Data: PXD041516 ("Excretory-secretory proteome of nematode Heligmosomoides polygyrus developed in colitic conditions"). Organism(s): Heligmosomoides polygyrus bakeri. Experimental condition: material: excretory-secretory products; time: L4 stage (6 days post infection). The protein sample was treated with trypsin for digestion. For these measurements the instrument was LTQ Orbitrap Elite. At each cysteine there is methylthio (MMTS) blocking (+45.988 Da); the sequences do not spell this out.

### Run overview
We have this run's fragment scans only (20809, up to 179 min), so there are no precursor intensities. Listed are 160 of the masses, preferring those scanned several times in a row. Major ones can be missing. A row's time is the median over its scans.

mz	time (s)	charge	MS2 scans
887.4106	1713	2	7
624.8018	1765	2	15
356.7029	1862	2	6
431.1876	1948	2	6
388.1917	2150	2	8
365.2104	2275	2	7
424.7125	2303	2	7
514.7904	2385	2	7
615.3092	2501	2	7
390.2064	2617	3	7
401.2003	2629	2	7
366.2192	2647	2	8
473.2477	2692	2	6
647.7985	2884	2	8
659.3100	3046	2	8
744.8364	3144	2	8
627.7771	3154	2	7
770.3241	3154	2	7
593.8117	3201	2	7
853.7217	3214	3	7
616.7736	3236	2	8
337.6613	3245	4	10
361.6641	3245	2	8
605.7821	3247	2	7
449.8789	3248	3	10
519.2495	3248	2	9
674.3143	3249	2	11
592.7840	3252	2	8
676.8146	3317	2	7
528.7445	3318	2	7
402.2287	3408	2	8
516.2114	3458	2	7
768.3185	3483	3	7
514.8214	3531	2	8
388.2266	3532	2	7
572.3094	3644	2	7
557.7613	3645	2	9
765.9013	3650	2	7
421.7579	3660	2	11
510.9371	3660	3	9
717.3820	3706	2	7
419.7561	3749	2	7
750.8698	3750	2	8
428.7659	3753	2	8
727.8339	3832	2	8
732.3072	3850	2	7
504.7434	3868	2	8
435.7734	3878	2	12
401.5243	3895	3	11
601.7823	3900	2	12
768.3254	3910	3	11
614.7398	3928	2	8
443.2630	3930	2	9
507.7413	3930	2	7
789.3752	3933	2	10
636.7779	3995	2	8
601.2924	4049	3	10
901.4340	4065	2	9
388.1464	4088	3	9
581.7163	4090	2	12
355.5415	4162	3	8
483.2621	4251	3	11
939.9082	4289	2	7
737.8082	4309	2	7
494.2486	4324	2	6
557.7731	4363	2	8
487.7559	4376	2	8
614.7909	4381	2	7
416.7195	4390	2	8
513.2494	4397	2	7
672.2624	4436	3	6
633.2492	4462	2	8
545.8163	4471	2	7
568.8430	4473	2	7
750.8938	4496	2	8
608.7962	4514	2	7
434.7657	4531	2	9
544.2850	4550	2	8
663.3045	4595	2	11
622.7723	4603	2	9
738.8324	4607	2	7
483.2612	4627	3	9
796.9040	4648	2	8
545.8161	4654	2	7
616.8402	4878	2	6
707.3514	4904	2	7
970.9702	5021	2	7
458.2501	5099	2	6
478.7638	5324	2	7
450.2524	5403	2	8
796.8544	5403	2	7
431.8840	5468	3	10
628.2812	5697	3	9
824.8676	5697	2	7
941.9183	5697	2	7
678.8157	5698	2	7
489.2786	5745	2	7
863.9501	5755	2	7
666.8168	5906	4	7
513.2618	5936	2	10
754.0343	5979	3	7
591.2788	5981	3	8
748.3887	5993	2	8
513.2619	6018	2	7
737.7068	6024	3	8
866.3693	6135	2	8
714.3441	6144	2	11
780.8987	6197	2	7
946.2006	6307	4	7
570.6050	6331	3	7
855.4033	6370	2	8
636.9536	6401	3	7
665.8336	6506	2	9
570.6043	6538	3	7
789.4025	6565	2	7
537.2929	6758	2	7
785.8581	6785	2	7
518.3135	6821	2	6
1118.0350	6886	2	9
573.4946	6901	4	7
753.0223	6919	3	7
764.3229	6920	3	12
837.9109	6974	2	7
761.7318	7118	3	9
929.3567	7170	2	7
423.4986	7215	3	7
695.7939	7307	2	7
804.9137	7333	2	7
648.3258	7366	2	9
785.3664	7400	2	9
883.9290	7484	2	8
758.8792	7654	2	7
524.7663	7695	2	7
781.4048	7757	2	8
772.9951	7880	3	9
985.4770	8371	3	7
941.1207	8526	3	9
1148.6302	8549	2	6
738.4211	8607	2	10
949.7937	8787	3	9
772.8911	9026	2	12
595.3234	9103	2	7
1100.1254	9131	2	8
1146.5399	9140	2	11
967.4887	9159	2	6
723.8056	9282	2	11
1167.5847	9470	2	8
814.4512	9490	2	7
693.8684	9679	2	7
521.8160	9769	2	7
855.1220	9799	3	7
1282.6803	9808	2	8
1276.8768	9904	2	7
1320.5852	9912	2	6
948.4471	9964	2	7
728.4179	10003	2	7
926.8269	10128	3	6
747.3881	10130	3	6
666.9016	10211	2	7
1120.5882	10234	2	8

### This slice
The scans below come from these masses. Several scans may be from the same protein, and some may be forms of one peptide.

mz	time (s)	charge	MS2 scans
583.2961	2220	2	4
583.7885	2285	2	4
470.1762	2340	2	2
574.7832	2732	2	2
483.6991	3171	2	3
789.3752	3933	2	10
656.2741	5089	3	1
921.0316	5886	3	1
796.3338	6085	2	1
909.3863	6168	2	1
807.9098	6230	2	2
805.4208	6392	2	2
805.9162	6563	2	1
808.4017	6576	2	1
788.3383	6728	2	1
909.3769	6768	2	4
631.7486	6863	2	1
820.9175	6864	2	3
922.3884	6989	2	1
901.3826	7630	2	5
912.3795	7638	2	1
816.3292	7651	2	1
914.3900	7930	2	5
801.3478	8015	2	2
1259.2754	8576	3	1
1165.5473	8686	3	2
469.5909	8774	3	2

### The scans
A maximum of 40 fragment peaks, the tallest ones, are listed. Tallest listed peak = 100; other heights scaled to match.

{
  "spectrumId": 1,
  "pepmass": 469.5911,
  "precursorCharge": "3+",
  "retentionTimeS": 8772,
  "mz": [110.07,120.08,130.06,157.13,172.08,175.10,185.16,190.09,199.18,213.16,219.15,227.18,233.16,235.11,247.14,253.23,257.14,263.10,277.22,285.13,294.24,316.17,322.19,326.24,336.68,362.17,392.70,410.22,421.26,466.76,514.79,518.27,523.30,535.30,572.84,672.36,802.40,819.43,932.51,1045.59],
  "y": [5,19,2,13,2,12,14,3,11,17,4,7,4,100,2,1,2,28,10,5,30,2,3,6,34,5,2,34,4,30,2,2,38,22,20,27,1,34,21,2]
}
Ion assignments: 110.07 imm H, 120.08 imm F, 185.16 internal VL-28, 199.18 internal LL-28, 213.16 internal VL, 219.15 internal FV-28, 227.18 internal LL, 235.11 a(2), 247.14 internal FV, 257.14 internal FH-28, 263.10 b(2), 285.13 internal FH, 322.19 y(2), 326.24 internal VLL, 336.68 y(5)^2+, 362.17 b(3), 410.22 y(6)^2+, 421.26 y(3), 466.76 y(7)^2+, 514.79 y(8)-17^2+, 518.27 y(4)-17, 523.30 y(8)^2+, 535.30 y(4), 572.84 y(9)^2+, 672.36 y(5), 802.40 y(6)-17, 819.43 y(6), 932.51 y(7), 1045.59 y(8)
Top hit: DFVLLFHNVFR (near certain, 99%)
Source protein: Venom allergen/ancylostoma secreted protein-like 3 isoform 1 (G4XWX0)

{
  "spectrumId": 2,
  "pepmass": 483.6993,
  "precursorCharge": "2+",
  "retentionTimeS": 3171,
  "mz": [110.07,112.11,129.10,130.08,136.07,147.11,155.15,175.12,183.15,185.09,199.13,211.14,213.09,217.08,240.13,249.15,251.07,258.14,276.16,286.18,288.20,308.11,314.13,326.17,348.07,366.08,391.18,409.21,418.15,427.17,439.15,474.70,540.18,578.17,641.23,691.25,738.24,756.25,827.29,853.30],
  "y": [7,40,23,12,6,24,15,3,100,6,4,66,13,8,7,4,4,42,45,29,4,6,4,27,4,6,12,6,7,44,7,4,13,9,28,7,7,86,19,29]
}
Ion assignments: 112.11 a(1), 129.10 y(1)-18, 130.08 y(1)-17, 147.11 y(1), 183.15 a(2), 211.14 b(2), 217.08 internal DT, 258.14 y(2)-18, 276.16 y(2), 326.17 b(3), 348.07 internal DTC-18, 366.08 internal DTC, 409.21 b(4)-18, 474.70 precursor-18^2+, 540.18 y(4), 641.23 y(5), 738.24 y(6)-18, 756.25 y(6), 827.29 y(7)
Top hit: (+26)-IADTCDEK (very likely, 85%); anything else (long shot, 15%)
Source protein: Venom allergen/ancylostoma secreted protein-like 3 isoform 1 (G4XWX0)

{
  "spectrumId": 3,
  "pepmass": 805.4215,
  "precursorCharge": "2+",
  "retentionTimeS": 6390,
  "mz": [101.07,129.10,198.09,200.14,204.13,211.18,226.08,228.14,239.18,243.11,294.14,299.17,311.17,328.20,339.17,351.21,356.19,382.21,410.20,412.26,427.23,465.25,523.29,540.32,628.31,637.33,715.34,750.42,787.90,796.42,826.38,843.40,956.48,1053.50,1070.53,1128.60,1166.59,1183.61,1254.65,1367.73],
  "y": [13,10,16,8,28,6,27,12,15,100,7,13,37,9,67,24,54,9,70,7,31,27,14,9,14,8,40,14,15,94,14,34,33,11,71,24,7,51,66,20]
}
Ion assignments: 101.07 a(1), 200.14 internal NI-28, 204.13 y(2), 226.08 b(2)-17, 228.14 internal NI, 243.11 b(2), 299.17 internal NIA, 328.20 a(3), 339.17 b(3)-17, 351.21 y(3), 356.19 b(3), 410.20 b(4)-17, 412.26 internal NIAL, 427.23 b(4), 465.25 y(4), 523.29 b(5)-17, 540.32 b(5), 628.31 y(5), 637.33 b(6)-17, 715.34 y(6), 750.42 b(7)-17, 796.42 precursor-18^2+, 826.38 y(7)-17, 843.40 y(7), 956.48 y(8), 1053.50 y(9)-17, 1070.53 y(9), 1166.59 y(10)-17, 1183.61 y(10), 1254.65 y(11), 1367.73 y(12)
Top hit: QNIALNLQSYNFGK (near certain, 99%)
Source protein: Venom allergen/ancylostoma secreted protein-like 3 isoform 1 (G4XWX0)

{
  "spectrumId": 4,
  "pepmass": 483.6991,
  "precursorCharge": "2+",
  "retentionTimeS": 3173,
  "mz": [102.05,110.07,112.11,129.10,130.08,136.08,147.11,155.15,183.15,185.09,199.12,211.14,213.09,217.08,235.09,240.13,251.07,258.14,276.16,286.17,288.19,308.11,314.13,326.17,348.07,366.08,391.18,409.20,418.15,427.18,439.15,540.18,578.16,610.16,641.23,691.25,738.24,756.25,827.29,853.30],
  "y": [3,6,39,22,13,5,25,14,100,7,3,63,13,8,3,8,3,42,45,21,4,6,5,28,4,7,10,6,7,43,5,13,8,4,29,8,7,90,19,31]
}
Same precursor as scan 2 and at about the same time. Shared peaks include that scan's b(2), b(3), y(1), y(2), y(4), y(5), y(6) and y(7).
Ion assignments: 102.05 imm E, 112.11 a(1), 129.10 y(1)-18, 130.08 y(1)-17, 147.11 y(1), 183.15 a(2), 211.14 b(2), 217.08 internal DT, 258.14 y(2)-18, 276.16 y(2), 326.17 b(3), 391.18 y(3), 409.20 b(4)-18, 540.18 y(4), 641.23 y(5), 691.25 b(6), 738.24 y(6)-18, 756.25 y(6), 827.29 y(7)
Top hit: (+26)-IADTCDEK (very likely, 85%); anything else (long shot, 15%)
Source protein: Venom allergen/ancylostoma secreted protein-like 3 isoform 1 (G4XWX0)

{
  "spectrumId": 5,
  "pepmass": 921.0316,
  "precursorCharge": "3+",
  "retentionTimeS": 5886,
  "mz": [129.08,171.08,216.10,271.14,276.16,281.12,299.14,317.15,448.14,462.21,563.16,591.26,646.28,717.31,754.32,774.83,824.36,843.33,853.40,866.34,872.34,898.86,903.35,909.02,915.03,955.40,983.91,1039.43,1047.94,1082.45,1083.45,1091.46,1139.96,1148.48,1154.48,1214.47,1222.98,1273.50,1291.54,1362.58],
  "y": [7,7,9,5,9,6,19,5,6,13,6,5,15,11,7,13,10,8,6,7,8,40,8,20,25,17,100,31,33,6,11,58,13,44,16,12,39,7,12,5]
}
Ion assignments: 216.10 b(3), 276.16 y(2), 299.14 b(4)-18, 317.15 b(4), 462.21 y(4), 563.16 b(6)-17, 591.26 y(5), 646.28 y(11)^2+, 717.31 y(13)^2+, 754.32 y(6), 774.83 y(14)^2+, 824.36 y(15)^2+, 853.40 y(7), 898.86 y(16)^2+, 915.03 precursor-18^3+, 955.40 y(17)^2+, 983.91 y(18)^2+, 1039.43 y(19)-17^2+, 1047.94 y(19)^2+, 1082.45 y(20)-18^2+, 1083.45 y(9), 1091.46 y(20)^2+, 1139.96 y(21)-17^2+, 1148.48 y(21)^2+, 1154.48 y(10), 1214.47 y(22)-17^2+, 1222.98 y(22)^2+, 1273.50 y(23)^2+, 1291.54 y(11), 1362.58 y(12)
Top hit: AGSTCNSQGLCVDAAHADDVYEGEEK (near certain, 99%)
Source protein: Venom allergen/ancylostoma secreted protein-like 3 isoform 1 (G4XWX0)

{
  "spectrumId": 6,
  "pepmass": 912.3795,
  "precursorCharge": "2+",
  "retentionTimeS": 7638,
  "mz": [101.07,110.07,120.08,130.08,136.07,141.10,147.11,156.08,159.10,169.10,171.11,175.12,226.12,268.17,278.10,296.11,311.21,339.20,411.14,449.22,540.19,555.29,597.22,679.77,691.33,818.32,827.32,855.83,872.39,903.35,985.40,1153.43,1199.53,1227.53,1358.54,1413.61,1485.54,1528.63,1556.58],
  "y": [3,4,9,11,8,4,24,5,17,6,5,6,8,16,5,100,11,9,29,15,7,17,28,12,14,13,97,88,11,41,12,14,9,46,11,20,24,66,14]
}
Ion assignments: 136.07 imm Y, 141.10 internal PA-28, 147.11 y(1), 169.10 internal PA, 171.11 b(2), 226.12 internal GPA, 268.17 b(3), 278.10 y(2)-18, 296.11 y(2), 311.21 a(4), 339.20 b(4), 411.14 y(3), 597.22 y(4), 818.32 y(13)-18^2+, 827.32 y(13)^2+, 855.83 y(14)^2+, 985.40 b(9), 1153.43 y(8), 1199.53 a(11), 1227.53 b(11), 1413.61 b(12), 1485.54 y(11), 1528.63 b(13), 1556.58 y(12)
Top hit: LGPASNMYELEWDCK, carrying a sodium ion in place of a proton (+21.982 Da) at an undetermined site (very likely, 90%)
Source protein: Venom allergen/ancylostoma secreted protein-like 3 isoform 1 (G4XWX0)

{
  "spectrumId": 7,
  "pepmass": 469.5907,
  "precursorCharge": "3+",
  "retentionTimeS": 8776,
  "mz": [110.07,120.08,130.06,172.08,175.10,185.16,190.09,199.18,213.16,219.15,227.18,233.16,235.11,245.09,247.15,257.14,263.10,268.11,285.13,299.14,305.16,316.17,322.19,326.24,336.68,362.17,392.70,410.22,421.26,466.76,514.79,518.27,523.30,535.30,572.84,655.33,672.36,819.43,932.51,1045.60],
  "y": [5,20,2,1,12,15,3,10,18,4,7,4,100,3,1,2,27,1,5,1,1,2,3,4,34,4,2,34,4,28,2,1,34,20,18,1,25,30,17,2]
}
Same precursor as scan 1 and at about the same time. Recurring here: that scan's y(5)^2+, y(6), y(6)^2+, y(7), y(7)^2+, y(8), y(8)^2+ and y(9)^2+.
Ion assignments: 110.07 imm H, 120.08 imm F, 185.16 internal VL-28, 199.18 internal LL-28, 213.16 internal VL, 227.18 internal LL, 235.11 a(2), 245.09 b(2)-18, 247.15 internal FV, 257.14 internal FH-28, 263.10 b(2), 285.13 internal FH, 305.16 y(2)-17, 322.19 y(2), 326.24 internal VLL, 336.68 y(5)^2+, 362.17 b(3), 410.22 y(6)^2+, 421.26 y(3), 466.76 y(7)^2+, 514.79 y(8)-17^2+, 518.27 y(4)-17, 523.30 y(8)^2+, 535.30 y(4), 572.84 y(9)^2+, 655.33 y(5)-17, 672.36 y(5), 819.43 y(6), 932.51 y(7), 1045.60 y(8)
Top hit: DFVLLFHNVFR (near certain, 99%)
Source protein: Venom allergen/ancylostoma secreted protein-like 3 isoform 1 (G4XWX0)

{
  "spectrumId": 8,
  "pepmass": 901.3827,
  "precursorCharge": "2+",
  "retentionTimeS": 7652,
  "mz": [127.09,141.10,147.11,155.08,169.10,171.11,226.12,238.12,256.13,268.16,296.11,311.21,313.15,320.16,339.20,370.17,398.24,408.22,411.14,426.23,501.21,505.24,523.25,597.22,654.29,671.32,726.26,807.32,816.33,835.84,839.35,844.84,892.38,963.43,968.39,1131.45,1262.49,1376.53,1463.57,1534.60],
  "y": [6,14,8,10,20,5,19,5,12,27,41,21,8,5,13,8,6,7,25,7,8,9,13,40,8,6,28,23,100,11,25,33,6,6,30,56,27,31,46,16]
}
Compared with scan 6, the neutral mass is about 21.99 Da lighter. The peaks in common include scan 6's b(2), b(3), b(4), y(1), y(2), y(3) and y(4). Moved by the same mass, divided by the ion's charge: that scan's b(9) to 963.43, y(8) to 1131.45, y(11) to 1463.57, y(12) to 1534.60, y(13)^2+ to 816.33.
Ion assignments: 127.09 internal GP-28, 141.10 internal PA-28, 147.11 y(1), 155.08 internal GP, 169.10 internal PA, 171.11 b(2), 226.12 internal GPA, 238.12 internal PAS-18, 256.13 internal PAS, 268.16 b(3), 296.11 y(2), 311.21 a(4), 313.15 internal GPAS, 339.20 b(4), 370.17 internal PASN, 398.24 a(5), 408.22 b(5)-18, 411.14 y(3), 426.23 b(5), 501.21 internal PASNM, 523.25 b(6)-17, 597.22 y(4), 654.29 b(7)-17, 671.32 b(7), 726.26 y(5), 807.32 y(13)-18^2+, 816.33 y(13)^2+, 835.84 y(14)-18^2+, 839.35 y(6), 844.84 y(14)^2+, 892.38 precursor-18^2+, 963.43 b(9), 968.39 y(7), 1131.45 y(8), 1262.49 y(9), 1376.53 y(10), 1463.57 y(11), 1534.60 y(12)
Top hit: LGPASNMYELEWDCK (near certain, 99%)
Source protein: Venom allergen/ancylostoma secreted protein-like 3 isoform 1 (G4XWX0)

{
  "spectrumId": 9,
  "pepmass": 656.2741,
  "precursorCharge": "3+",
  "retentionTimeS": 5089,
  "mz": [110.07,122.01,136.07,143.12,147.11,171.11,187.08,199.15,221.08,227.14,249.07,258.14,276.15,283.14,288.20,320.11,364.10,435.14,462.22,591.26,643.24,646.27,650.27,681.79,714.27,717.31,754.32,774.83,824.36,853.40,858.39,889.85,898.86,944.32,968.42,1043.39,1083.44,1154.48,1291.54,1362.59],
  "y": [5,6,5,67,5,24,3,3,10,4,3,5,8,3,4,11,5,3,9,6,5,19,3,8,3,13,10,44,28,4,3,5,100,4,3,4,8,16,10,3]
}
Relative to scan 5, the neutral mass is about 794.27 Da lighter. Shared peaks include scan 5's y(10), y(11), y(11)^2+, y(12), y(13)^2+, y(14)^2+, y(15)^2+ and y(16)^2+.
Ion assignments: 110.07 imm H, 136.07 imm Y, 143.12 a(2), 171.11 b(2), 221.08 internal CV-28, 249.07 internal CV, 320.11 b(3), 364.10 internal CVD, 435.14 internal CVDA, 462.22 y(4), 591.26 y(5), 646.27 y(11)^2+, 650.27 precursor-18^3+, 681.79 y(12)^2+, 717.31 y(13)^2+, 754.32 y(6), 774.83 y(14)^2+, 824.36 y(15)^2+, 853.40 y(7), 889.85 y(16)-18^2+, 898.86 y(16)^2+, 968.42 y(8), 1083.44 y(9), 1154.48 y(10), 1291.54 y(11), 1362.59 y(12)
Top hit: GLCVDAAHADDVYEGEEK (near certain, 99%)
Source protein: Venom allergen/ancylostoma secreted protein-like 3 isoform 1 (G4XWX0)

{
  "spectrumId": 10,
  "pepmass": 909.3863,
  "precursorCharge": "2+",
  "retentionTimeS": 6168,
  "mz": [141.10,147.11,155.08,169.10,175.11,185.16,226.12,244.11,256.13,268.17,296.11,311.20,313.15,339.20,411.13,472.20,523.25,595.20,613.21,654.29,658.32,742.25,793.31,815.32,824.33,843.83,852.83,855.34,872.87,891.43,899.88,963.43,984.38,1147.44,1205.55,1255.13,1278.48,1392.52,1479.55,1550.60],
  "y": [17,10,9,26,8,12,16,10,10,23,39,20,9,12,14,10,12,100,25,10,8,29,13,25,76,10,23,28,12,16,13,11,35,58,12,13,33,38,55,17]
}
Relative to scan 8, the neutral mass is about 16.01 Da heavier. Recurring here: that scan's b(3), b(4), y(2) and y(3). Shifted by that mass: that scan's y(4) to 613.21, y(5) to 742.25, y(6) to 855.34, y(7) to 984.38, y(8) to 1147.44.
Ion assignments: 141.10 internal PA-28, 155.08 internal GP, 169.10 internal PA, 226.12 internal GPA, 256.13 internal PAS, 268.17 b(3), 296.11 y(2), 313.15 internal GPAS, 339.20 b(4), 411.13 y(3), 523.25 b(6)-17, 595.20 y(4)-18, 613.21 y(4), 654.29 b(7)-17, 742.25 y(5), 815.32 y(13)-18^2+, 824.33 y(13)^2+, 843.83 y(14)-18^2+, 852.83 y(14)^2+, 855.34 y(6), 984.38 y(7), 1147.44 y(8), 1205.55 b(11), 1278.48 y(9), 1392.52 y(10), 1479.55 y(11), 1550.60 y(12)
Top hit: LGPASNMYELEW(ox)DCK (very likely, 90%)
Source protein: Venom allergen/ancylostoma secreted protein-like 3 isoform 1 (G4XWX0)

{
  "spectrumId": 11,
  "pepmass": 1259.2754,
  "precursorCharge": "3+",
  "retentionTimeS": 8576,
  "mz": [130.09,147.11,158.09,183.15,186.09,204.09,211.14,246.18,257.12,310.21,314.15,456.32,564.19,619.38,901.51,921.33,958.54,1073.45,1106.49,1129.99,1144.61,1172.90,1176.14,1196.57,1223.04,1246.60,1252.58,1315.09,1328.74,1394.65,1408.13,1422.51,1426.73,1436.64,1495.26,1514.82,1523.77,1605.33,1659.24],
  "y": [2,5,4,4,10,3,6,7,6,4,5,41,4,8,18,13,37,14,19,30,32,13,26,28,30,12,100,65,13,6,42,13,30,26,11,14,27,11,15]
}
Ion assignments: 130.09 y(1)-17, 147.11 y(1), 158.09 a(2), 186.09 b(2), 246.18 y(2), 257.12 b(3), 310.21 internal PLV, 314.15 b(4), 456.32 y(4), 564.19 b(6), 619.38 y(5), 901.51 y(8), 921.33 b(9), 958.54 y(9), 1073.45 b(21)^2+, 1129.99 b(22)^2+, 1144.61 y(10), 1176.14 y(21)^2+, 1196.57 y(33)^3+, 1223.04 b(23)^2+, 1252.58 precursor-17^3+, 1315.09 b(25)^2+, 1328.74 y(12), 1408.13 b(26)^2+, 1422.51 b(14), 1426.73 y(26)^2+, 1436.64 b(27)^2+, 1495.26 y(27)^2+, 1514.82 y(13), 1523.77 y(28)^2+, 1659.24 b(31)^2+
Top hit: NAAGCTYGHSNNADRPGLGENIWALWGPANYPLVK picked at isotope +3 (very likely, 90%)
Source protein: Venom allergen/ancylostoma secreted protein-like 3 isoform 1 (G4XWX0)

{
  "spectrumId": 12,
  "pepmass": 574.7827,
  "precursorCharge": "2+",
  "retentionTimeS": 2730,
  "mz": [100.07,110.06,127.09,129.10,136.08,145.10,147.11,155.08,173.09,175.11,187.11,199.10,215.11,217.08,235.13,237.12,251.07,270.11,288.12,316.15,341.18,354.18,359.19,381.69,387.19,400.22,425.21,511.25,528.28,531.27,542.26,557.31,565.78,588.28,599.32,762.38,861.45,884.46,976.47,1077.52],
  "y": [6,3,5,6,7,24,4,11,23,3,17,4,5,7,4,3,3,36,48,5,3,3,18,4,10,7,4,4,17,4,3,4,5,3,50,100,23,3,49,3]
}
Ion assignments: 136.08 imm Y, 145.10 a(2), 147.11 y(1), 155.08 b(2)-18, 173.09 b(2), 217.08 internal TD, 270.11 b(3)-18, 288.12 b(3), 359.19 a(4), 381.69 y(7)^2+, 387.19 b(4), 400.22 y(4), 511.25 y(5)-17, 528.28 y(5), 565.78 precursor-18^2+, 599.32 y(6), 762.38 y(7), 861.45 y(8), 976.47 y(9), 1077.52 y(10)
Top hit: ATDVYAQN(-nh3)GVK (likely, 65%); ATDVYAQ(-nh3)NGVK (long shot, 5%); anything else (long shot, 30%)
The doubt is over which residue is modified.
Source protein: Venom allergen/ancylostoma secreted protein-like 3 isoform 1 (G4XWX0), if the peptide is right

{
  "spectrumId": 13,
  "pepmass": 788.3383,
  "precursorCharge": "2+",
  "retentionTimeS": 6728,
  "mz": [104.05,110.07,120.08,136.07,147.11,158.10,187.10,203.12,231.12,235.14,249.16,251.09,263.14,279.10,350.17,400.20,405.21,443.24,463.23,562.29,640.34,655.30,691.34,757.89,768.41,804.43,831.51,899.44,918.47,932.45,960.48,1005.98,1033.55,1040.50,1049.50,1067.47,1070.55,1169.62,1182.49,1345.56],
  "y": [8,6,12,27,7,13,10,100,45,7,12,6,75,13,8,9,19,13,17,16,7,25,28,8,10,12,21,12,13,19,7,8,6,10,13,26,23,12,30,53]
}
Ion assignments: 104.05 imm M, 136.07 imm Y, 147.11 y(1), 203.12 a(2), 231.12 b(2), 263.14 internal VY, 279.10 internal YD, 463.23 y(4), 691.34 y(6), 804.43 y(7), 918.47 y(8), 1067.47 y(9), 1182.49 y(10), 1345.56 y(11)
Top hit: MVYDCNIEVNAMK (near certain, 99%)
Source protein: Venom allergen/ancylostoma secreted protein-like 3 isoform 1 (G4XWX0)

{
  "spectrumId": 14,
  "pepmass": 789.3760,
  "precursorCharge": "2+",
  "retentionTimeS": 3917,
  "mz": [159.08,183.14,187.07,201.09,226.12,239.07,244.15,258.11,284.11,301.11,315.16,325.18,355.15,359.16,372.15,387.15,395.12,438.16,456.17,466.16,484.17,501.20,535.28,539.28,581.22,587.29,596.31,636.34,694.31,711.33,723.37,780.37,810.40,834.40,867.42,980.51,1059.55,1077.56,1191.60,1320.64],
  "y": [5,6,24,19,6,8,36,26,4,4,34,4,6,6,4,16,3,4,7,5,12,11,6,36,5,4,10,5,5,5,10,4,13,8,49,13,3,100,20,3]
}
Ion assignments: 159.08 a(2), 187.07 b(2), 201.09 internal EA, 258.11 b(3), 359.16 a(4), 387.15 b(4), 484.17 b(5)-17, 501.20 b(5), 535.28 y(5), 539.28 y(11)^2+, 581.22 b(6)-17, 587.29 y(12)-18^2+, 596.31 y(12)^2+, 636.34 y(6), 694.31 b(7)-17, 711.33 b(7), 723.37 y(7), 780.37 precursor-18^2+, 810.40 y(8), 867.42 y(9), 980.51 y(10), 1059.55 y(11)-18, 1077.56 y(11), 1191.60 y(12), 1320.64 y(13)
Top hit: GEAENPLGSSTGYAPK (near certain, 99%)
Source protein: Venom allergen/ancylostoma secreted protein-like 3 isoform 1 (G4XWX0)

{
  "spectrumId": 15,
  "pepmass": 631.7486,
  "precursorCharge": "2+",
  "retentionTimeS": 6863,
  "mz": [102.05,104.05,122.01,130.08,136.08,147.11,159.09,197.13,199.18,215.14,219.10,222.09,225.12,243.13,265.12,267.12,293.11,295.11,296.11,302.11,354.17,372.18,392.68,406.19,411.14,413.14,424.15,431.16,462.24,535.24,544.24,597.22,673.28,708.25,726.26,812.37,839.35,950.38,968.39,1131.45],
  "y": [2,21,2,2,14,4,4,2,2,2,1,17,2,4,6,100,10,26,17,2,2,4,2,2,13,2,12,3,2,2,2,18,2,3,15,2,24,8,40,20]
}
Compared with scan 8, this peptide measures about 539.27 Da lighter. The peaks in common include that scan's y(2), y(3), y(4), y(5), y(6), y(7) and y(8). Shifted by that mass: scan 8's b(9) to 424.15 (b(3) here).
Ion assignments: 102.05 imm E, 104.05 imm M, 136.08 imm Y, 159.09 imm W, 215.14 internal EL-28, 243.13 internal EL, 265.12 internal YE-28, 267.12 a(2), 293.11 internal YE, 295.11 b(2), 296.11 y(2), 302.11 internal WD, 354.17 internal ELE-18, 372.18 internal ELE, 411.14 y(3), 413.14 internal EWD-18, 424.15 b(3), 431.16 internal EWD, 535.24 internal YELE, 544.24 internal LEWD, 597.22 y(4), 708.25 y(5)-18, 726.26 y(5), 839.35 y(6), 950.38 y(7)-18, 968.39 y(7), 1131.45 y(8)
Top hit: MYELEWDCK (near certain, 99%)
Source protein: Venom allergen/ancylostoma secreted protein-like 3 isoform 1 (G4XWX0)

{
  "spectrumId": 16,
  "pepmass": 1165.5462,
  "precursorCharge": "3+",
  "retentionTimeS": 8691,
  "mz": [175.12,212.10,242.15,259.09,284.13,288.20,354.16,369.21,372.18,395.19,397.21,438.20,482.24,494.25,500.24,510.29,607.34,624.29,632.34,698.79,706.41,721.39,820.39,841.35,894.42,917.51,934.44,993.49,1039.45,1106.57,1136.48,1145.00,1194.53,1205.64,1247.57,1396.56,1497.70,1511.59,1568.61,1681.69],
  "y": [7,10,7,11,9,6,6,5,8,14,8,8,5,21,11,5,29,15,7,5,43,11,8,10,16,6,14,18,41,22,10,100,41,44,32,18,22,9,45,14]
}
Ion assignments: 175.12 y(1), 212.10 internal PN, 242.15 internal IQ, 259.09 b(2), 288.20 y(2), 354.16 b(3)-18, 372.18 b(3), 395.19 internal PPAE, 397.21 internal PAEV, 438.20 internal PNPE, 500.24 b(4), 510.29 internal PAEVI, 607.34 internal PPAEVI, 624.29 y(11)^2+, 632.34 y(5), 698.79 y(12)^2+, 820.39 y(7), 841.35 y(15)^2+, 894.42 b(8), 934.44 y(8), 993.49 b(9), 1039.45 y(19)^2+, 1106.57 b(10), 1136.48 y(21)-17^2+, 1145.00 y(21)^2+, 1194.53 y(22)^2+, 1205.64 b(11), 1247.57 y(11), 1396.56 y(12), 1497.70 y(28)^2+, 1511.59 y(13), 1568.61 y(14), 1681.69 y(15)
Top hit: EEIQPPAEVIVPNPEGIIGDCPTDNGMTNEIR picked at isotope +1 (near certain, 99%)
Source protein: Venom allergen/ancylostoma secreted protein-like 3 isoform 1 (G4XWX0)

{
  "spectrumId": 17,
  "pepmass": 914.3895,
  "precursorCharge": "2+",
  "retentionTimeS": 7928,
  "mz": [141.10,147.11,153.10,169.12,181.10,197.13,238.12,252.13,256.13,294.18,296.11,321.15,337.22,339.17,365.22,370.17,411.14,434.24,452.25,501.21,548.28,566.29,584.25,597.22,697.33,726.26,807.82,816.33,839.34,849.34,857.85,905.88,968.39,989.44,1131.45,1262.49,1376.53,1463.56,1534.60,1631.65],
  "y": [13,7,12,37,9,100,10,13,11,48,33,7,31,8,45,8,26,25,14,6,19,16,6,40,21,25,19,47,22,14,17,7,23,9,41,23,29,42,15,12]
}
Against scan 8, this peptide measures about 26.01 Da heavier. The peaks in common include scan 8's y(6), y(7), y(8), y(9), y(10), y(11), y(12) and y(13)^2+. Moved by the same mass: that scan's b(2) to 197.13, b(3) to 294.18, b(4) to 365.22, b(5) to 452.25, b(7) to 697.33.
Ion assignments: 147.11 y(1), 197.13 b(2), 238.12 internal PAS-18, 256.13 internal PAS, 294.18 b(3), 296.11 y(2), 337.22 a(4), 365.22 b(4), 370.17 internal PASN, 411.14 y(3), 434.24 b(5)-18, 452.25 b(5), 501.21 internal PASNM, 548.28 b(6)-18, 566.29 b(6), 597.22 y(4), 697.33 b(7), 726.26 y(5), 807.82 y(13)-17^2+, 816.33 y(13)^2+, 839.34 y(6), 905.88 precursor-17^2+, 968.39 y(7), 989.44 b(9), 1131.45 y(8), 1262.49 y(9), 1376.53 y(10), 1463.56 y(11), 1534.60 y(12), 1631.65 y(13)
Top hit: (+26)-LGPASNMYELEWDCK (very likely, 85%); anything else (long shot, 15%)
Source protein: Venom allergen/ancylostoma secreted protein-like 3 isoform 1 (G4XWX0)

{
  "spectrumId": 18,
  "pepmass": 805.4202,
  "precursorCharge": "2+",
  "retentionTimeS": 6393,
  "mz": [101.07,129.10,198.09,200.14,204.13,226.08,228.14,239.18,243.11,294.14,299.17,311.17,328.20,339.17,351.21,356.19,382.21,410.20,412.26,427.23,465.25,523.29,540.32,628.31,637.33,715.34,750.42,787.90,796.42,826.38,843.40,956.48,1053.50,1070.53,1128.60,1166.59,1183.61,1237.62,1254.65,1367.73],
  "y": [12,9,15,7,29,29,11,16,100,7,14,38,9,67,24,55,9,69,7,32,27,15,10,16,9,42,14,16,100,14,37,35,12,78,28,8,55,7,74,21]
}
Same precursor as scan 3 and at about the same time. The peaks in common include scan 3's y(5), y(6), y(7), y(8), y(9), y(10), y(11) and y(12).
Ion assignments: 101.07 a(1), 200.14 internal NI-28, 204.13 y(2), 226.08 b(2)-17, 228.14 internal NI, 243.11 b(2), 299.17 internal NIA, 328.20 a(3), 339.17 b(3)-17, 351.21 y(3), 356.19 b(3), 410.20 b(4)-17, 412.26 internal NIAL, 427.23 b(4), 465.25 y(4), 523.29 b(5)-17, 540.32 b(5), 628.31 y(5), 637.33 b(6)-17, 715.34 y(6), 750.42 b(7)-17, 796.42 precursor-18^2+, 826.38 y(7)-17, 843.40 y(7), 956.48 y(8), 1053.50 y(9)-17, 1070.53 y(9), 1166.59 y(10)-17, 1183.61 y(10), 1237.62 y(11)-17, 1254.65 y(11), 1367.73 y(12)
Top hit: QNIALNLQSYNFGK (near certain, 99%)
Source protein: Venom allergen/ancylostoma secreted protein-like 3 isoform 1 (G4XWX0)

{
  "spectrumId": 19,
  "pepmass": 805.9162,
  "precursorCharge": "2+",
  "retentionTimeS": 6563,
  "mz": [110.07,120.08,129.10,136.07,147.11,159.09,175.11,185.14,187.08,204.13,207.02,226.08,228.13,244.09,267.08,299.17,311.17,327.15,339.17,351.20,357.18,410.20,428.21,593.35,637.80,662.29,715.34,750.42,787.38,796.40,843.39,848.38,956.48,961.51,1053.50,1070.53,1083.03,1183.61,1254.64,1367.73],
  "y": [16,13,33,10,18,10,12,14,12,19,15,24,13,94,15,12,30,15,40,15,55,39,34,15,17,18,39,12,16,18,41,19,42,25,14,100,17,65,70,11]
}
Compared with scan 3, the neutral mass is about 0.99 Da heavier. Recurring here: that scan's y(3), y(6), y(7), y(8), y(9), y(10), y(11) and y(12). Shifted by that mass: that scan's b(2) to 244.09, b(3) to 357.18, b(4) to 428.21.
Ion assignments: 120.08 imm F, 129.10 y(1)-18, 136.07 imm Y, 147.11 y(1), 204.13 y(2), 226.08 b(2)-18, 228.13 internal NI, 244.09 b(2), 299.17 internal NIA, 339.17 b(3)-18, 351.20 y(3), 357.18 b(3), 410.20 b(4)-18, 428.21 b(4), 715.34 y(6), 750.42 b(7)-18, 843.39 y(7), 956.48 y(8), 1053.50 y(9)-17, 1070.53 y(9), 1183.61 y(10), 1254.64 y(11), 1367.73 y(12)
Top hit: Q(deam)NIALNLQSYNFGK (very likely, 95%)
Source protein: Venom allergen/ancylostoma secreted protein-like 3 isoform 1 (G4XWX0)

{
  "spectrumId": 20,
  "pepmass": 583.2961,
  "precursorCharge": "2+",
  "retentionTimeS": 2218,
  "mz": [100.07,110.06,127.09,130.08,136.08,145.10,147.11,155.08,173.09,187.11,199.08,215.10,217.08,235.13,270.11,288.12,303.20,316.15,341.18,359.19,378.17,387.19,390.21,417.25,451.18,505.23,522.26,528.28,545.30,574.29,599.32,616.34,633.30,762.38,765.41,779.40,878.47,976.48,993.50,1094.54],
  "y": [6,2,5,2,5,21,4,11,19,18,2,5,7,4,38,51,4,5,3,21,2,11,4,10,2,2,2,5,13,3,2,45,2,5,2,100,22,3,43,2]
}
Ion assignments: 136.08 imm Y, 145.10 a(2), 147.11 y(1), 155.08 b(2)-18, 173.09 b(2), 187.11 internal DV-28, 215.10 internal DV, 217.08 internal TD, 270.11 b(3)-18, 288.12 b(3), 303.20 y(3), 316.15 internal TDV, 359.19 a(4), 378.17 internal DVY, 387.19 b(4), 390.21 y(7)^2+, 417.25 y(4), 528.28 y(5)-17, 545.30 y(5), 574.29 precursor-18^2+, 599.32 y(6)-17, 616.34 y(6), 762.38 y(7)-17, 779.40 y(7), 878.47 y(8), 976.48 y(9)-17, 993.50 y(9), 1094.54 y(10)
Top hit: ATDVYAQNGVK (near certain, 99%)
Source protein: Venom allergen/ancylostoma secreted protein-like 3 isoform 1 (G4XWX0)

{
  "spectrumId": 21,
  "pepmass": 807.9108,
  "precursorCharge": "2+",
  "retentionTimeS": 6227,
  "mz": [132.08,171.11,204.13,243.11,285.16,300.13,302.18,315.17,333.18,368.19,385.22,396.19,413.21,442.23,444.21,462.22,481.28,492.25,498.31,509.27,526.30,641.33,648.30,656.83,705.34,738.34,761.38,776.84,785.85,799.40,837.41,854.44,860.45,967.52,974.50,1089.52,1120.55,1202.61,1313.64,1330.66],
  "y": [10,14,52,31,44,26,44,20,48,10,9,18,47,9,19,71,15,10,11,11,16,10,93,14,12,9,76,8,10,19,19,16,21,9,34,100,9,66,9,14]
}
Ion assignments: 171.11 b(2), 204.13 y(2), 243.11 internal NQ, 285.16 b(3), 315.17 y(3)-18, 333.18 y(3), 385.22 a(4), 396.19 b(4)-17, 413.21 b(4), 442.23 internal LDNV, 444.21 y(4)-18, 462.22 y(4), 498.31 a(5), 509.27 b(5)-17, 526.30 b(5), 641.33 b(6), 648.30 y(5), 656.83 y(11)-18^2+, 738.34 b(7)-17, 761.38 y(6), 799.40 precursor-17^2+, 837.41 b(8)-17, 854.44 b(8), 860.45 y(7), 967.52 b(9), 974.50 y(8), 1089.52 y(9), 1202.61 y(10), 1313.64 y(11)-17, 1330.66 y(11)
Top hit: LGNQLDNVLWEEGK (near certain, 99%)
Source protein: Venom allergen/ancylostoma secreted protein-like 3 isoform 1 (G4XWX0)

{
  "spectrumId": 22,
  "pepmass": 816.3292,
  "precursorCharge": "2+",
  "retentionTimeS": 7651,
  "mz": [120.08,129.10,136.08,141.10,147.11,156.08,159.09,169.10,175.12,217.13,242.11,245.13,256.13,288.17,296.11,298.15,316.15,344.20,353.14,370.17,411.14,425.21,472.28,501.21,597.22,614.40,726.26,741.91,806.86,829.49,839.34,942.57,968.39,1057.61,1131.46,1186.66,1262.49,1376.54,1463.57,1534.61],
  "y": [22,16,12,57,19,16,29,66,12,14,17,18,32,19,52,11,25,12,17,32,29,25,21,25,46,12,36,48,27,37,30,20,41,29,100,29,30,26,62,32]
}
Against scan 8, the neutral mass is about 170.11 Da lighter. Shared peaks include that scan's y(5), y(6), y(7), y(8), y(9), y(10), y(11) and y(12). Shifted by that mass: scan 8's b(4) to 169.10 (b(2) here), b(5) to 256.13 (b(3) here), b(7) to 501.21 (b(5) here).
Ion assignments: 129.10 y(1)-18, 136.08 imm Y, 141.10 a(2), 147.11 y(1), 159.09 imm W, 169.10 b(2), 256.13 b(3), 296.11 y(2), 353.14 b(4)-17, 370.17 b(4), 411.14 y(3), 501.21 b(5), 597.22 y(4), 726.26 y(5), 839.34 y(6), 968.39 y(7), 1131.46 y(8), 1262.49 y(9), 1376.54 y(10), 1463.57 y(11), 1534.61 y(12)
Top hit: PASNMYELEWDCK (near certain, 99%)
Source protein: Venom allergen/ancylostoma secreted protein-like 3 isoform 1 (G4XWX0)

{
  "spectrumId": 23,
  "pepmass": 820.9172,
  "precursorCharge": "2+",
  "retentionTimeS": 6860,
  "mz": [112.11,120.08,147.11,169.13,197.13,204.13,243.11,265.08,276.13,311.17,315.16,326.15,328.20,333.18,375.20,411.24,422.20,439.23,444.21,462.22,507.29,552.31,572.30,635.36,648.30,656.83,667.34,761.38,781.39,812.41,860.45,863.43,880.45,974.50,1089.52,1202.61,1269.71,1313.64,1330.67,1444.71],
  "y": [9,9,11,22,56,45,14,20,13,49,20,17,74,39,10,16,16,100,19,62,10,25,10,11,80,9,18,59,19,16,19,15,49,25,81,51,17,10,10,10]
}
Compared with scan 21, the neutral mass is about 26.01 Da heavier. Shared peaks include that scan's y(4), y(5), y(6), y(7), y(8), y(9), y(10) and y(11). Moved by the same mass: that scan's b(2) to 197.13, b(3) to 311.17, b(4) to 439.23, b(5) to 552.31, b(6) to 667.34.
Ion assignments: 112.11 a(1), 147.11 y(1), 197.13 b(2), 204.13 y(2), 243.11 internal NQ, 311.17 b(3), 315.16 y(3)-18, 333.18 y(3), 411.24 a(4), 422.20 b(4)-17, 439.23 b(4), 444.21 y(4)-18, 462.22 y(4), 552.31 b(5), 648.30 y(5), 656.83 y(11)-18^2+, 667.34 b(6), 761.38 y(6), 781.39 b(7), 812.41 precursor-17^2+, 860.45 y(7), 863.43 b(8)-17, 880.45 b(8), 974.50 y(8), 1089.52 y(9), 1202.61 y(10), 1313.64 y(11)-17, 1330.67 y(11), 1444.71 y(12)
Top hit: (+26)-LGNQLDNVLWEEGK (very likely, 85%); anything else (long shot, 15%)
Source protein: Venom allergen/ancylostoma secreted protein-like 3 isoform 1 (G4XWX0)

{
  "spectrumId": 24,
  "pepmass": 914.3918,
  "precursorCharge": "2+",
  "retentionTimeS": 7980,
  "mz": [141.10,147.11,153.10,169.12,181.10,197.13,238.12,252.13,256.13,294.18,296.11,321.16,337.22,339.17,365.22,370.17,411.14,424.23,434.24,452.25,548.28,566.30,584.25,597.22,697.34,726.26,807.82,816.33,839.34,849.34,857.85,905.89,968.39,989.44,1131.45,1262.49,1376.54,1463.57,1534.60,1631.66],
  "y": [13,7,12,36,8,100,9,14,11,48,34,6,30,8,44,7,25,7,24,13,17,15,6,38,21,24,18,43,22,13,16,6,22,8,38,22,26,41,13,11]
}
Same precursor as scan 17. Recurring here: scan 17's y(7), y(8), y(9), y(10), y(11), y(12), y(13) and y(13)^2+.
Ion assignments: 147.11 y(1), 197.13 b(2), 238.12 internal PAS-18, 256.13 internal PAS, 294.18 b(3), 296.11 y(2), 337.22 a(4), 365.22 b(4), 370.17 internal PASN, 411.14 y(3), 434.24 b(5)-18, 452.25 b(5), 548.28 b(6)-18, 566.30 b(6), 597.22 y(4), 697.34 b(7), 726.26 y(5), 807.82 y(13)-17^2+, 816.33 y(13)^2+, 839.34 y(6), 968.39 y(7), 989.44 b(9), 1131.45 y(8), 1262.49 y(9), 1376.54 y(10), 1463.57 y(11), 1534.60 y(12), 1631.66 y(13)
Top hit: (+26)-LGPASNMYELEWDCK (very likely, 85%); anything else (long shot, 15%)
Source protein: Venom allergen/ancylostoma secreted protein-like 3 isoform 1 (G4XWX0)

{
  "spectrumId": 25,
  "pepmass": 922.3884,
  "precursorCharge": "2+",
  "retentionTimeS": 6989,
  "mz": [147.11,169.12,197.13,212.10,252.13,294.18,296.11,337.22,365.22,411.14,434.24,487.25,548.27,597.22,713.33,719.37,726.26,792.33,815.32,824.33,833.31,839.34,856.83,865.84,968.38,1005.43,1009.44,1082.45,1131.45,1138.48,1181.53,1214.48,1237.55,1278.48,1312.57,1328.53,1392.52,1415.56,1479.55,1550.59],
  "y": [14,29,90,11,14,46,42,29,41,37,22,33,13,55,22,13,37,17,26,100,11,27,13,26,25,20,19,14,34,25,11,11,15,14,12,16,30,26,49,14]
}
Compared with scan 24, this peptide measures about 15.99 Da heavier. Shared peaks include scan 24's y(1), y(2), y(3), y(4), y(5), y(6), y(7) and y(8). Moved by the same mass: scan 24's b(7) to 713.33, b(9) to 1005.43, y(9) to 1278.48, y(10) to 1392.52, y(11) to 1479.55.
Ion assignments: 147.11 y(1), 197.13 b(2), 294.18 b(3), 296.11 y(2), 337.22 a(4), 365.22 b(4), 411.14 y(3), 434.24 b(5)-18, 597.22 y(4), 713.33 b(7), 726.26 y(5), 792.33 y(13)-64^2+, 815.32 y(13)-18^2+, 824.33 y(13)^2+, 839.34 y(6), 968.38 y(7), 1005.43 b(9), 1131.45 y(8), 1214.48 y(9)-64, 1278.48 y(9), 1328.53 y(10)-64, 1392.52 y(10), 1415.56 y(11)-64, 1479.55 y(11), 1550.59 y(12)
Top hit: (+26)-LGPASNM(ox)YELEWDCK (likely, 80%); anything else (long shot, 20%)
Source protein: Venom allergen/ancylostoma secreted protein-like 3 isoform 1 (G4XWX0), if the peptide is right

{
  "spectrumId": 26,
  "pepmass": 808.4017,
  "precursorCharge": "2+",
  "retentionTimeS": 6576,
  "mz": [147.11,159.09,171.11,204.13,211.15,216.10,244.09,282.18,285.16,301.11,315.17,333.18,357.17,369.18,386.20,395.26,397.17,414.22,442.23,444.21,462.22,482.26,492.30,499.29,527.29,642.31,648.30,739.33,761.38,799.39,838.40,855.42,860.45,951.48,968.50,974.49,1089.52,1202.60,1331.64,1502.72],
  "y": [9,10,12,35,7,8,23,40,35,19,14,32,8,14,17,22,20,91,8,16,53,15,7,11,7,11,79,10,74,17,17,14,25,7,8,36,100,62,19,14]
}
Relative to scan 21, this peptide measures about 0.98 Da heavier. The peaks in common include scan 21's y(3), y(4), y(5), y(6), y(7), y(8), y(9) and y(10). Shifted by that mass: scan 21's b(5) to 527.29, b(6) to 642.31, b(8) to 855.42, b(9) to 968.50, y(11) to 1331.64.
Ion assignments: 159.09 imm W, 216.10 internal NQ(deam)-28, 244.09 internal NQ(deam), 285.16 b(3), 301.11 internal GNQ(deam), 315.17 y(3)-18, 333.18 y(3), 397.17 b(4)-17, 442.23 internal LDNV, 444.21 y(4)-18, 462.22 y(4), 499.29 a(5), 527.29 b(5), 642.31 b(6), 648.30 y(5), 739.33 b(7)-17, 761.38 y(6), 799.39 precursor-18^2+, 838.40 b(8)-17, 855.42 b(8), 860.45 y(7), 951.48 b(9)-17, 968.50 b(9), 974.49 y(8), 1089.52 y(9), 1202.60 y(10), 1331.64 y(11), 1502.72 y(13)
Top hit: LGNQ(deam)LDNVLWEEGK (near certain, 99%)
Source protein: Venom allergen/ancylostoma secreted protein-like 3 isoform 1 (G4XWX0)

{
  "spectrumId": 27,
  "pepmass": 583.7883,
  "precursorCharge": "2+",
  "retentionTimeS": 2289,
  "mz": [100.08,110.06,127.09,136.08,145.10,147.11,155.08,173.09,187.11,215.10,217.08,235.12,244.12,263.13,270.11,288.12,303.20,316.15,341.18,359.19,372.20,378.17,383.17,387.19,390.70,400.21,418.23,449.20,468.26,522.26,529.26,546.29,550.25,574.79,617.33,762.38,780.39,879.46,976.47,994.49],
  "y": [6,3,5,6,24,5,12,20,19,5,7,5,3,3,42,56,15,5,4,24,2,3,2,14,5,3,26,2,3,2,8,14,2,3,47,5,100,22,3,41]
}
Compared with scan 20, this peptide measures about 0.98 Da heavier. Shared peaks include that scan's b(2), b(3), b(4), y(1) and y(3). Moved by the same mass, divided by the ion's charge: scan 20's y(4) to 418.23, y(5) to 546.29, y(6) to 617.33, y(7) to 780.39, y(7)^2+ to 390.70.
Ion assignments: 136.08 imm Y, 145.10 a(2), 147.11 y(1), 155.08 b(2)-18, 173.09 b(2), 187.11 internal DV-28, 215.10 internal DV, 217.08 internal TD, 270.11 b(3)-18, 288.12 b(3), 303.20 y(3), 316.15 internal TDV, 359.19 a(4), 378.17 internal DVY, 387.19 b(4), 390.70 y(7)^2+, 418.23 y(4), 449.20 internal DVYA, 529.26 y(5)-17, 546.29 y(5), 550.25 b(5), 574.79 precursor-18^2+, 617.33 y(6), 780.39 y(7), 879.46 y(8), 976.47 y(9)-18, 994.49 y(9)
Top hit: ATDVYAQN(deam)GVK (near certain, 99%)
Source protein: Venom allergen/ancylostoma secreted protein-like 3 isoform 1 (G4XWX0)

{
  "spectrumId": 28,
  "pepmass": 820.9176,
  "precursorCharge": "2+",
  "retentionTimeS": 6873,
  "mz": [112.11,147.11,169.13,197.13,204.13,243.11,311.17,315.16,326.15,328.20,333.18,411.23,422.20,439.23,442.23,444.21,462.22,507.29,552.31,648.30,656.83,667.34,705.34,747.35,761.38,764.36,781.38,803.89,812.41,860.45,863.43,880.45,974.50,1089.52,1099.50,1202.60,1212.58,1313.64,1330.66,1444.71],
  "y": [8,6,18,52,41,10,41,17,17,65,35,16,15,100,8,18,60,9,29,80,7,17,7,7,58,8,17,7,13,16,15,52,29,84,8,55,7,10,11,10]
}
The same precursor as scan 23 and at about the same time. Shared peaks include scan 23's y(5), y(6), y(7), y(8), y(9), y(10), y(11) and y(12).
Ion assignments: 112.11 a(1), 147.11 y(1), 169.13 a(2), 197.13 b(2), 204.13 y(2), 243.11 internal NQ, 311.17 b(3), 315.16 y(3)-18, 333.18 y(3), 411.23 a(4), 422.20 b(4)-17, 439.23 b(4), 442.23 internal LDNV, 444.21 y(4)-18, 462.22 y(4), 552.31 b(5), 648.30 y(5), 656.83 y(11)-18^2+, 667.34 b(6), 761.38 y(6), 764.36 b(7)-17, 781.38 b(7), 812.41 precursor-17^2+, 860.45 y(7), 863.43 b(8)-17, 880.45 b(8), 974.50 y(8), 1089.52 y(9), 1202.60 y(10), 1313.64 y(11)-17, 1330.66 y(11), 1444.71 y(12)
Top hit: (+26)-LGNQLDNVLWEEGK (likely, 80%); anything else (long shot, 20%)
Source protein: Venom allergen/ancylostoma secreted protein-like 3 isoform 1 (G4XWX0), if the peptide is right

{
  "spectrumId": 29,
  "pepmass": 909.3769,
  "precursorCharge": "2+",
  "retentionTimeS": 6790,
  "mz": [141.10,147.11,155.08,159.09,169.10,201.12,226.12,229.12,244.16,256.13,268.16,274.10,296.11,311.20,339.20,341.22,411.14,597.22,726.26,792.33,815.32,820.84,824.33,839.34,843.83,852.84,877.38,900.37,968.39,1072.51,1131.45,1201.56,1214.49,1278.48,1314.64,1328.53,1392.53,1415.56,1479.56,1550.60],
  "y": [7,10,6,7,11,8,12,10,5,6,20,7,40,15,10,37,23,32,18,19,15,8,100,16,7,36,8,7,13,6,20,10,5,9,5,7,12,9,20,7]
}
The same precursor as scan 10, but 10 min later. A modification may sit on another residue here, which would move the fragments between the two sites. Shared peaks include that scan's y(2), y(3), y(9), y(10), y(11), y(12), y(13)^2+ and y(14)^2+.
Ion assignments: 141.10 internal PA-28, 155.08 internal GP, 159.09 imm W, 169.10 internal PA, 226.12 internal GPA, 268.16 b(3), 296.11 y(2), 311.20 a(4), 339.20 b(4), 411.14 y(3), 597.22 y(4), 726.26 y(5), 792.33 y(13)-64^2+, 815.32 y(13)-18^2+, 820.84 y(14)-64^2+, 824.33 y(13)^2+, 839.34 y(6), 843.83 y(14)-18^2+, 852.84 y(14)^2+, 877.38 precursor-64^2+, 900.37 precursor-18^2+, 968.39 y(7), 1131.45 y(8), 1214.49 y(9)-64, 1278.48 y(9), 1328.53 y(10)-64, 1392.53 y(10), 1415.56 y(11)-64, 1479.56 y(11), 1550.60 y(12)
Top hit: LGPASNM(ox)YELEWDCK (near certain, 99%)
Source protein: Venom allergen/ancylostoma secreted protein-like 3 isoform 1 (G4XWX0)
Probable co-eluting peptide: VESGEIEADWDMLPPK, 2+, precursor 908.43. Ions: 229.12 b(2), 244.16 y(2), 341.22 y(3), 1072.51 y(9), 1201.56 y(10), 1314.64 y(11)

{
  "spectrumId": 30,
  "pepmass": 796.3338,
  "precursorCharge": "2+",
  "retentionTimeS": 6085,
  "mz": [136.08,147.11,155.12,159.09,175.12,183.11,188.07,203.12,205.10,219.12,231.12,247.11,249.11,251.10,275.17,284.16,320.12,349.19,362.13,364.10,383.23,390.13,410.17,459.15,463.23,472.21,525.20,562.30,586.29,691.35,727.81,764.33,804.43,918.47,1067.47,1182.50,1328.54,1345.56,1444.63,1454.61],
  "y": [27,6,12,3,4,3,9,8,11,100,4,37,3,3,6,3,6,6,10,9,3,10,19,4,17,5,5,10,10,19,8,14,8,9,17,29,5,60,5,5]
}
Relative to scan 13, this peptide measures about 15.99 Da heavier. Recurring here: that scan's y(1), y(4), y(6), y(7), y(8), y(9), y(10) and y(11). Moved by the same mass: that scan's b(2) to 247.11.
Ion assignments: 136.08 imm Y, 147.11 y(1), 183.11 b(2)-64, 219.12 a(2), 247.11 b(2), 349.19 y(3), 410.17 b(3), 463.23 y(4), 525.20 b(4), 562.30 y(5), 691.35 y(6), 764.33 precursor-64^2+, 804.43 y(7), 918.47 y(8), 1067.47 y(9), 1182.50 y(10), 1328.54 y(11)-17, 1345.56 y(11), 1444.63 y(12)
Top hit: M(ox)VYDCNIEVNAMK (near certain, 99%)
Source protein: Venom allergen/ancylostoma secreted protein-like 3 isoform 1 (G4XWX0)

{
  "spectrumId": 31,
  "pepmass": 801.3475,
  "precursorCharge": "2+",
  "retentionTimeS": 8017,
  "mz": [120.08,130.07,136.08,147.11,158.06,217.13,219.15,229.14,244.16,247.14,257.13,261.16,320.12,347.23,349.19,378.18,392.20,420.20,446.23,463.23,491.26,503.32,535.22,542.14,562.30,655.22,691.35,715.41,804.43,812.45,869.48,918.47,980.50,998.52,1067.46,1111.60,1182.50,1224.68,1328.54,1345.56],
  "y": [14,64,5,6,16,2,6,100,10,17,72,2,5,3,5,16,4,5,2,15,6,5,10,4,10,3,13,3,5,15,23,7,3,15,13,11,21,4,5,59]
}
Compared with scan 13, the neutral mass is about 26.02 Da heavier. The peaks in common include scan 13's y(1), y(4), y(6), y(7), y(8), y(9), y(10) and y(11). Moved by the same mass: that scan's b(2) to 257.13.
Ion assignments: 130.07 a(1), 136.08 imm Y, 147.11 y(1), 158.06 b(1), 229.14 a(2), 257.13 b(2), 349.19 y(3), 392.20 a(3), 420.20 b(3), 463.23 y(4), 535.22 b(4), 542.14 internal YDCN, 562.30 y(5), 691.35 y(6), 804.43 y(7), 918.47 y(8), 1067.46 y(9), 1182.50 y(10), 1328.54 y(11)-17, 1345.56 y(11)
Top hit: (+26)-MVYDCNIEVNAMK (very likely, 85%); anything else (long shot, 15%)
Source protein: Venom allergen/ancylostoma secreted protein-like 3 isoform 1 (G4XWX0)

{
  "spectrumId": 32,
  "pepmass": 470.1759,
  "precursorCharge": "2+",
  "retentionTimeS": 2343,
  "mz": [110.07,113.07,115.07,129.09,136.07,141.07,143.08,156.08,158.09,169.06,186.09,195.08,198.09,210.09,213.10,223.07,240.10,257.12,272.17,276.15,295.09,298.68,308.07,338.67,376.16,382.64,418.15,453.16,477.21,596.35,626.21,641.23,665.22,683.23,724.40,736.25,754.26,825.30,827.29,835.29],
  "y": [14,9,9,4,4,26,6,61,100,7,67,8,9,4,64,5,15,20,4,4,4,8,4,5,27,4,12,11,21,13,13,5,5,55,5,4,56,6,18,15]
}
Ion assignments: 110.07 imm H, 136.07 imm Y, 156.08 y(1), 158.09 a(2), 169.06 b(2)-17, 186.09 b(2), 213.10 y(2), 240.10 b(3)-17, 257.12 b(3), 308.07 internal GCT, 376.16 y(3), 477.21 y(4), 626.21 y(5), 683.23 y(6), 736.25 y(7)-18, 754.26 y(7), 825.30 y(8)
Top hit: NAAGCTYGH (near certain, 99%)
Source protein: Venom allergen/ancylostoma secreted protein-like 3 isoform 1 (G4XWX0)

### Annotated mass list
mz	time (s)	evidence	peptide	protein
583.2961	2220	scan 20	ATDVYAQNGVK	Venom allergen/ancylostoma secreted protein-like 3 isoform 1 (G4XWX0)
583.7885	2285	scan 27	ATDVYAQN(deam)GVK	Venom allergen/ancylostoma secreted protein-like 3 isoform 1 (G4XWX0)
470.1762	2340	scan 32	NAAGCTYGH	Venom allergen/ancylostoma secreted protein-like 3 isoform 1 (G4XWX0)
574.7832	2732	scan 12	ATDVYAQN(-nh3)GVK (uncertain)	Venom allergen/ancylostoma secreted protein-like 3 isoform 1 (G4XWX0), if the peptide is right
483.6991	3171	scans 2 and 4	(+26)-IADTCDEK	Venom allergen/ancylostoma secreted protein-like 3 isoform 1 (G4XWX0)
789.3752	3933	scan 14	GEAENPLGSSTGYAPK	Venom allergen/ancylostoma secreted protein-like 3 isoform 1 (G4XWX0)
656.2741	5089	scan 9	GLCVDAAHADDVYEGEEK	Venom allergen/ancylostoma secreted protein-like 3 isoform 1 (G4XWX0)
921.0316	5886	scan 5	AGSTCNSQGLCVDAAHADDVYEGEEK	Venom allergen/ancylostoma secreted protein-like 3 isoform 1 (G4XWX0)
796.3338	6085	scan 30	M(ox)VYDCNIEVNAMK	Venom allergen/ancylostoma secreted protein-like 3 isoform 1 (G4XWX0)
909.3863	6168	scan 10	LGPASNMYELEW(ox)DCK	Venom allergen/ancylostoma secreted protein-like 3 isoform 1 (G4XWX0)
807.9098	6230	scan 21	LGNQLDNVLWEEGK	Venom allergen/ancylostoma secreted protein-like 3 isoform 1 (G4XWX0)
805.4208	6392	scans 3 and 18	QNIALNLQSYNFGK	Venom allergen/ancylostoma secreted protein-like 3 isoform 1 (G4XWX0)
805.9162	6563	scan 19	Q(deam)NIALNLQSYNFGK	Venom allergen/ancylostoma secreted protein-like 3 isoform 1 (G4XWX0)
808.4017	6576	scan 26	LGNQ(deam)LDNVLWEEGK	Venom allergen/ancylostoma secreted protein-like 3 isoform 1 (G4XWX0)
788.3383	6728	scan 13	MVYDCNIEVNAMK	Venom allergen/ancylostoma secreted protein-like 3 isoform 1 (G4XWX0)
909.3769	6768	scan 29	LGPASNM(ox)YELEWDCK	Venom allergen/ancylostoma secreted protein-like 3 isoform 1 (G4XWX0)
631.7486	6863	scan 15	MYELEWDCK	Venom allergen/ancylostoma secreted protein-like 3 isoform 1 (G4XWX0)
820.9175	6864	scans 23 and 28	(+26)-LGNQLDNVLWEEGK	Venom allergen/ancylostoma secreted protein-like 3 isoform 1 (G4XWX0)
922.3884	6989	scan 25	(+26)-LGPASNM(ox)YELEWDCK (uncertain)	Venom allergen/ancylostoma secreted protein-like 3 isoform 1 (G4XWX0), if the peptide is right
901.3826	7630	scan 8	LGPASNMYELEWDCK	Venom allergen/ancylostoma secreted protein-like 3 isoform 1 (G4XWX0)
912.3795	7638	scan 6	LGPASNMYELEWDCK, carrying a sodium ion in place of a proton (+21.982 Da) at an undetermined site	Venom allergen/ancylostoma secreted protein-like 3 isoform 1 (G4XWX0)
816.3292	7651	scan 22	PASNMYELEWDCK	Venom allergen/ancylostoma secreted protein-like 3 isoform 1 (G4XWX0)
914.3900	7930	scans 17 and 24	(+26)-LGPASNMYELEWDCK	Venom allergen/ancylostoma secreted protein-like 3 isoform 1 (G4XWX0)
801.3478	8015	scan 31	(+26)-MVYDCNIEVNAMK	Venom allergen/ancylostoma secreted protein-like 3 isoform 1 (G4XWX0)
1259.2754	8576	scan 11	NAAGCTYGHSNNADRPGLGENIWALWGPANYPLVK picked at isotope +3	Venom allergen/ancylostoma secreted protein-like 3 isoform 1 (G4XWX0)
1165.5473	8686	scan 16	EEIQPPAEVIVPNPEGIIGDCPTDNGMTNEIR picked at isotope +1	Venom allergen/ancylostoma secreted protein-like 3 isoform 1 (G4XWX0)
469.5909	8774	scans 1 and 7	DFVLLFHNVFR	Venom allergen/ancylostoma secreted protein-like 3 isoform 1 (G4XWX0)

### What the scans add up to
- Scans 1, 2, 3, 4, 5, 6, 7, 8, 9, 10, 11, 13, 14, 15, 16, 17, 18, 19, 20, 21, 22, 23, 24, 26, 27, 29, 30, 31 and 32: 15 peptides of Venom allergen/ancylostoma secreted protein-like 3 isoform 1 (G4XWX0). These scans cover residues 37-61, 64-78, 86-104, 179-192, 204-261, 278-293 and 300-347 of its 469 residues. Scans 12, 25 and 28 may belong here too.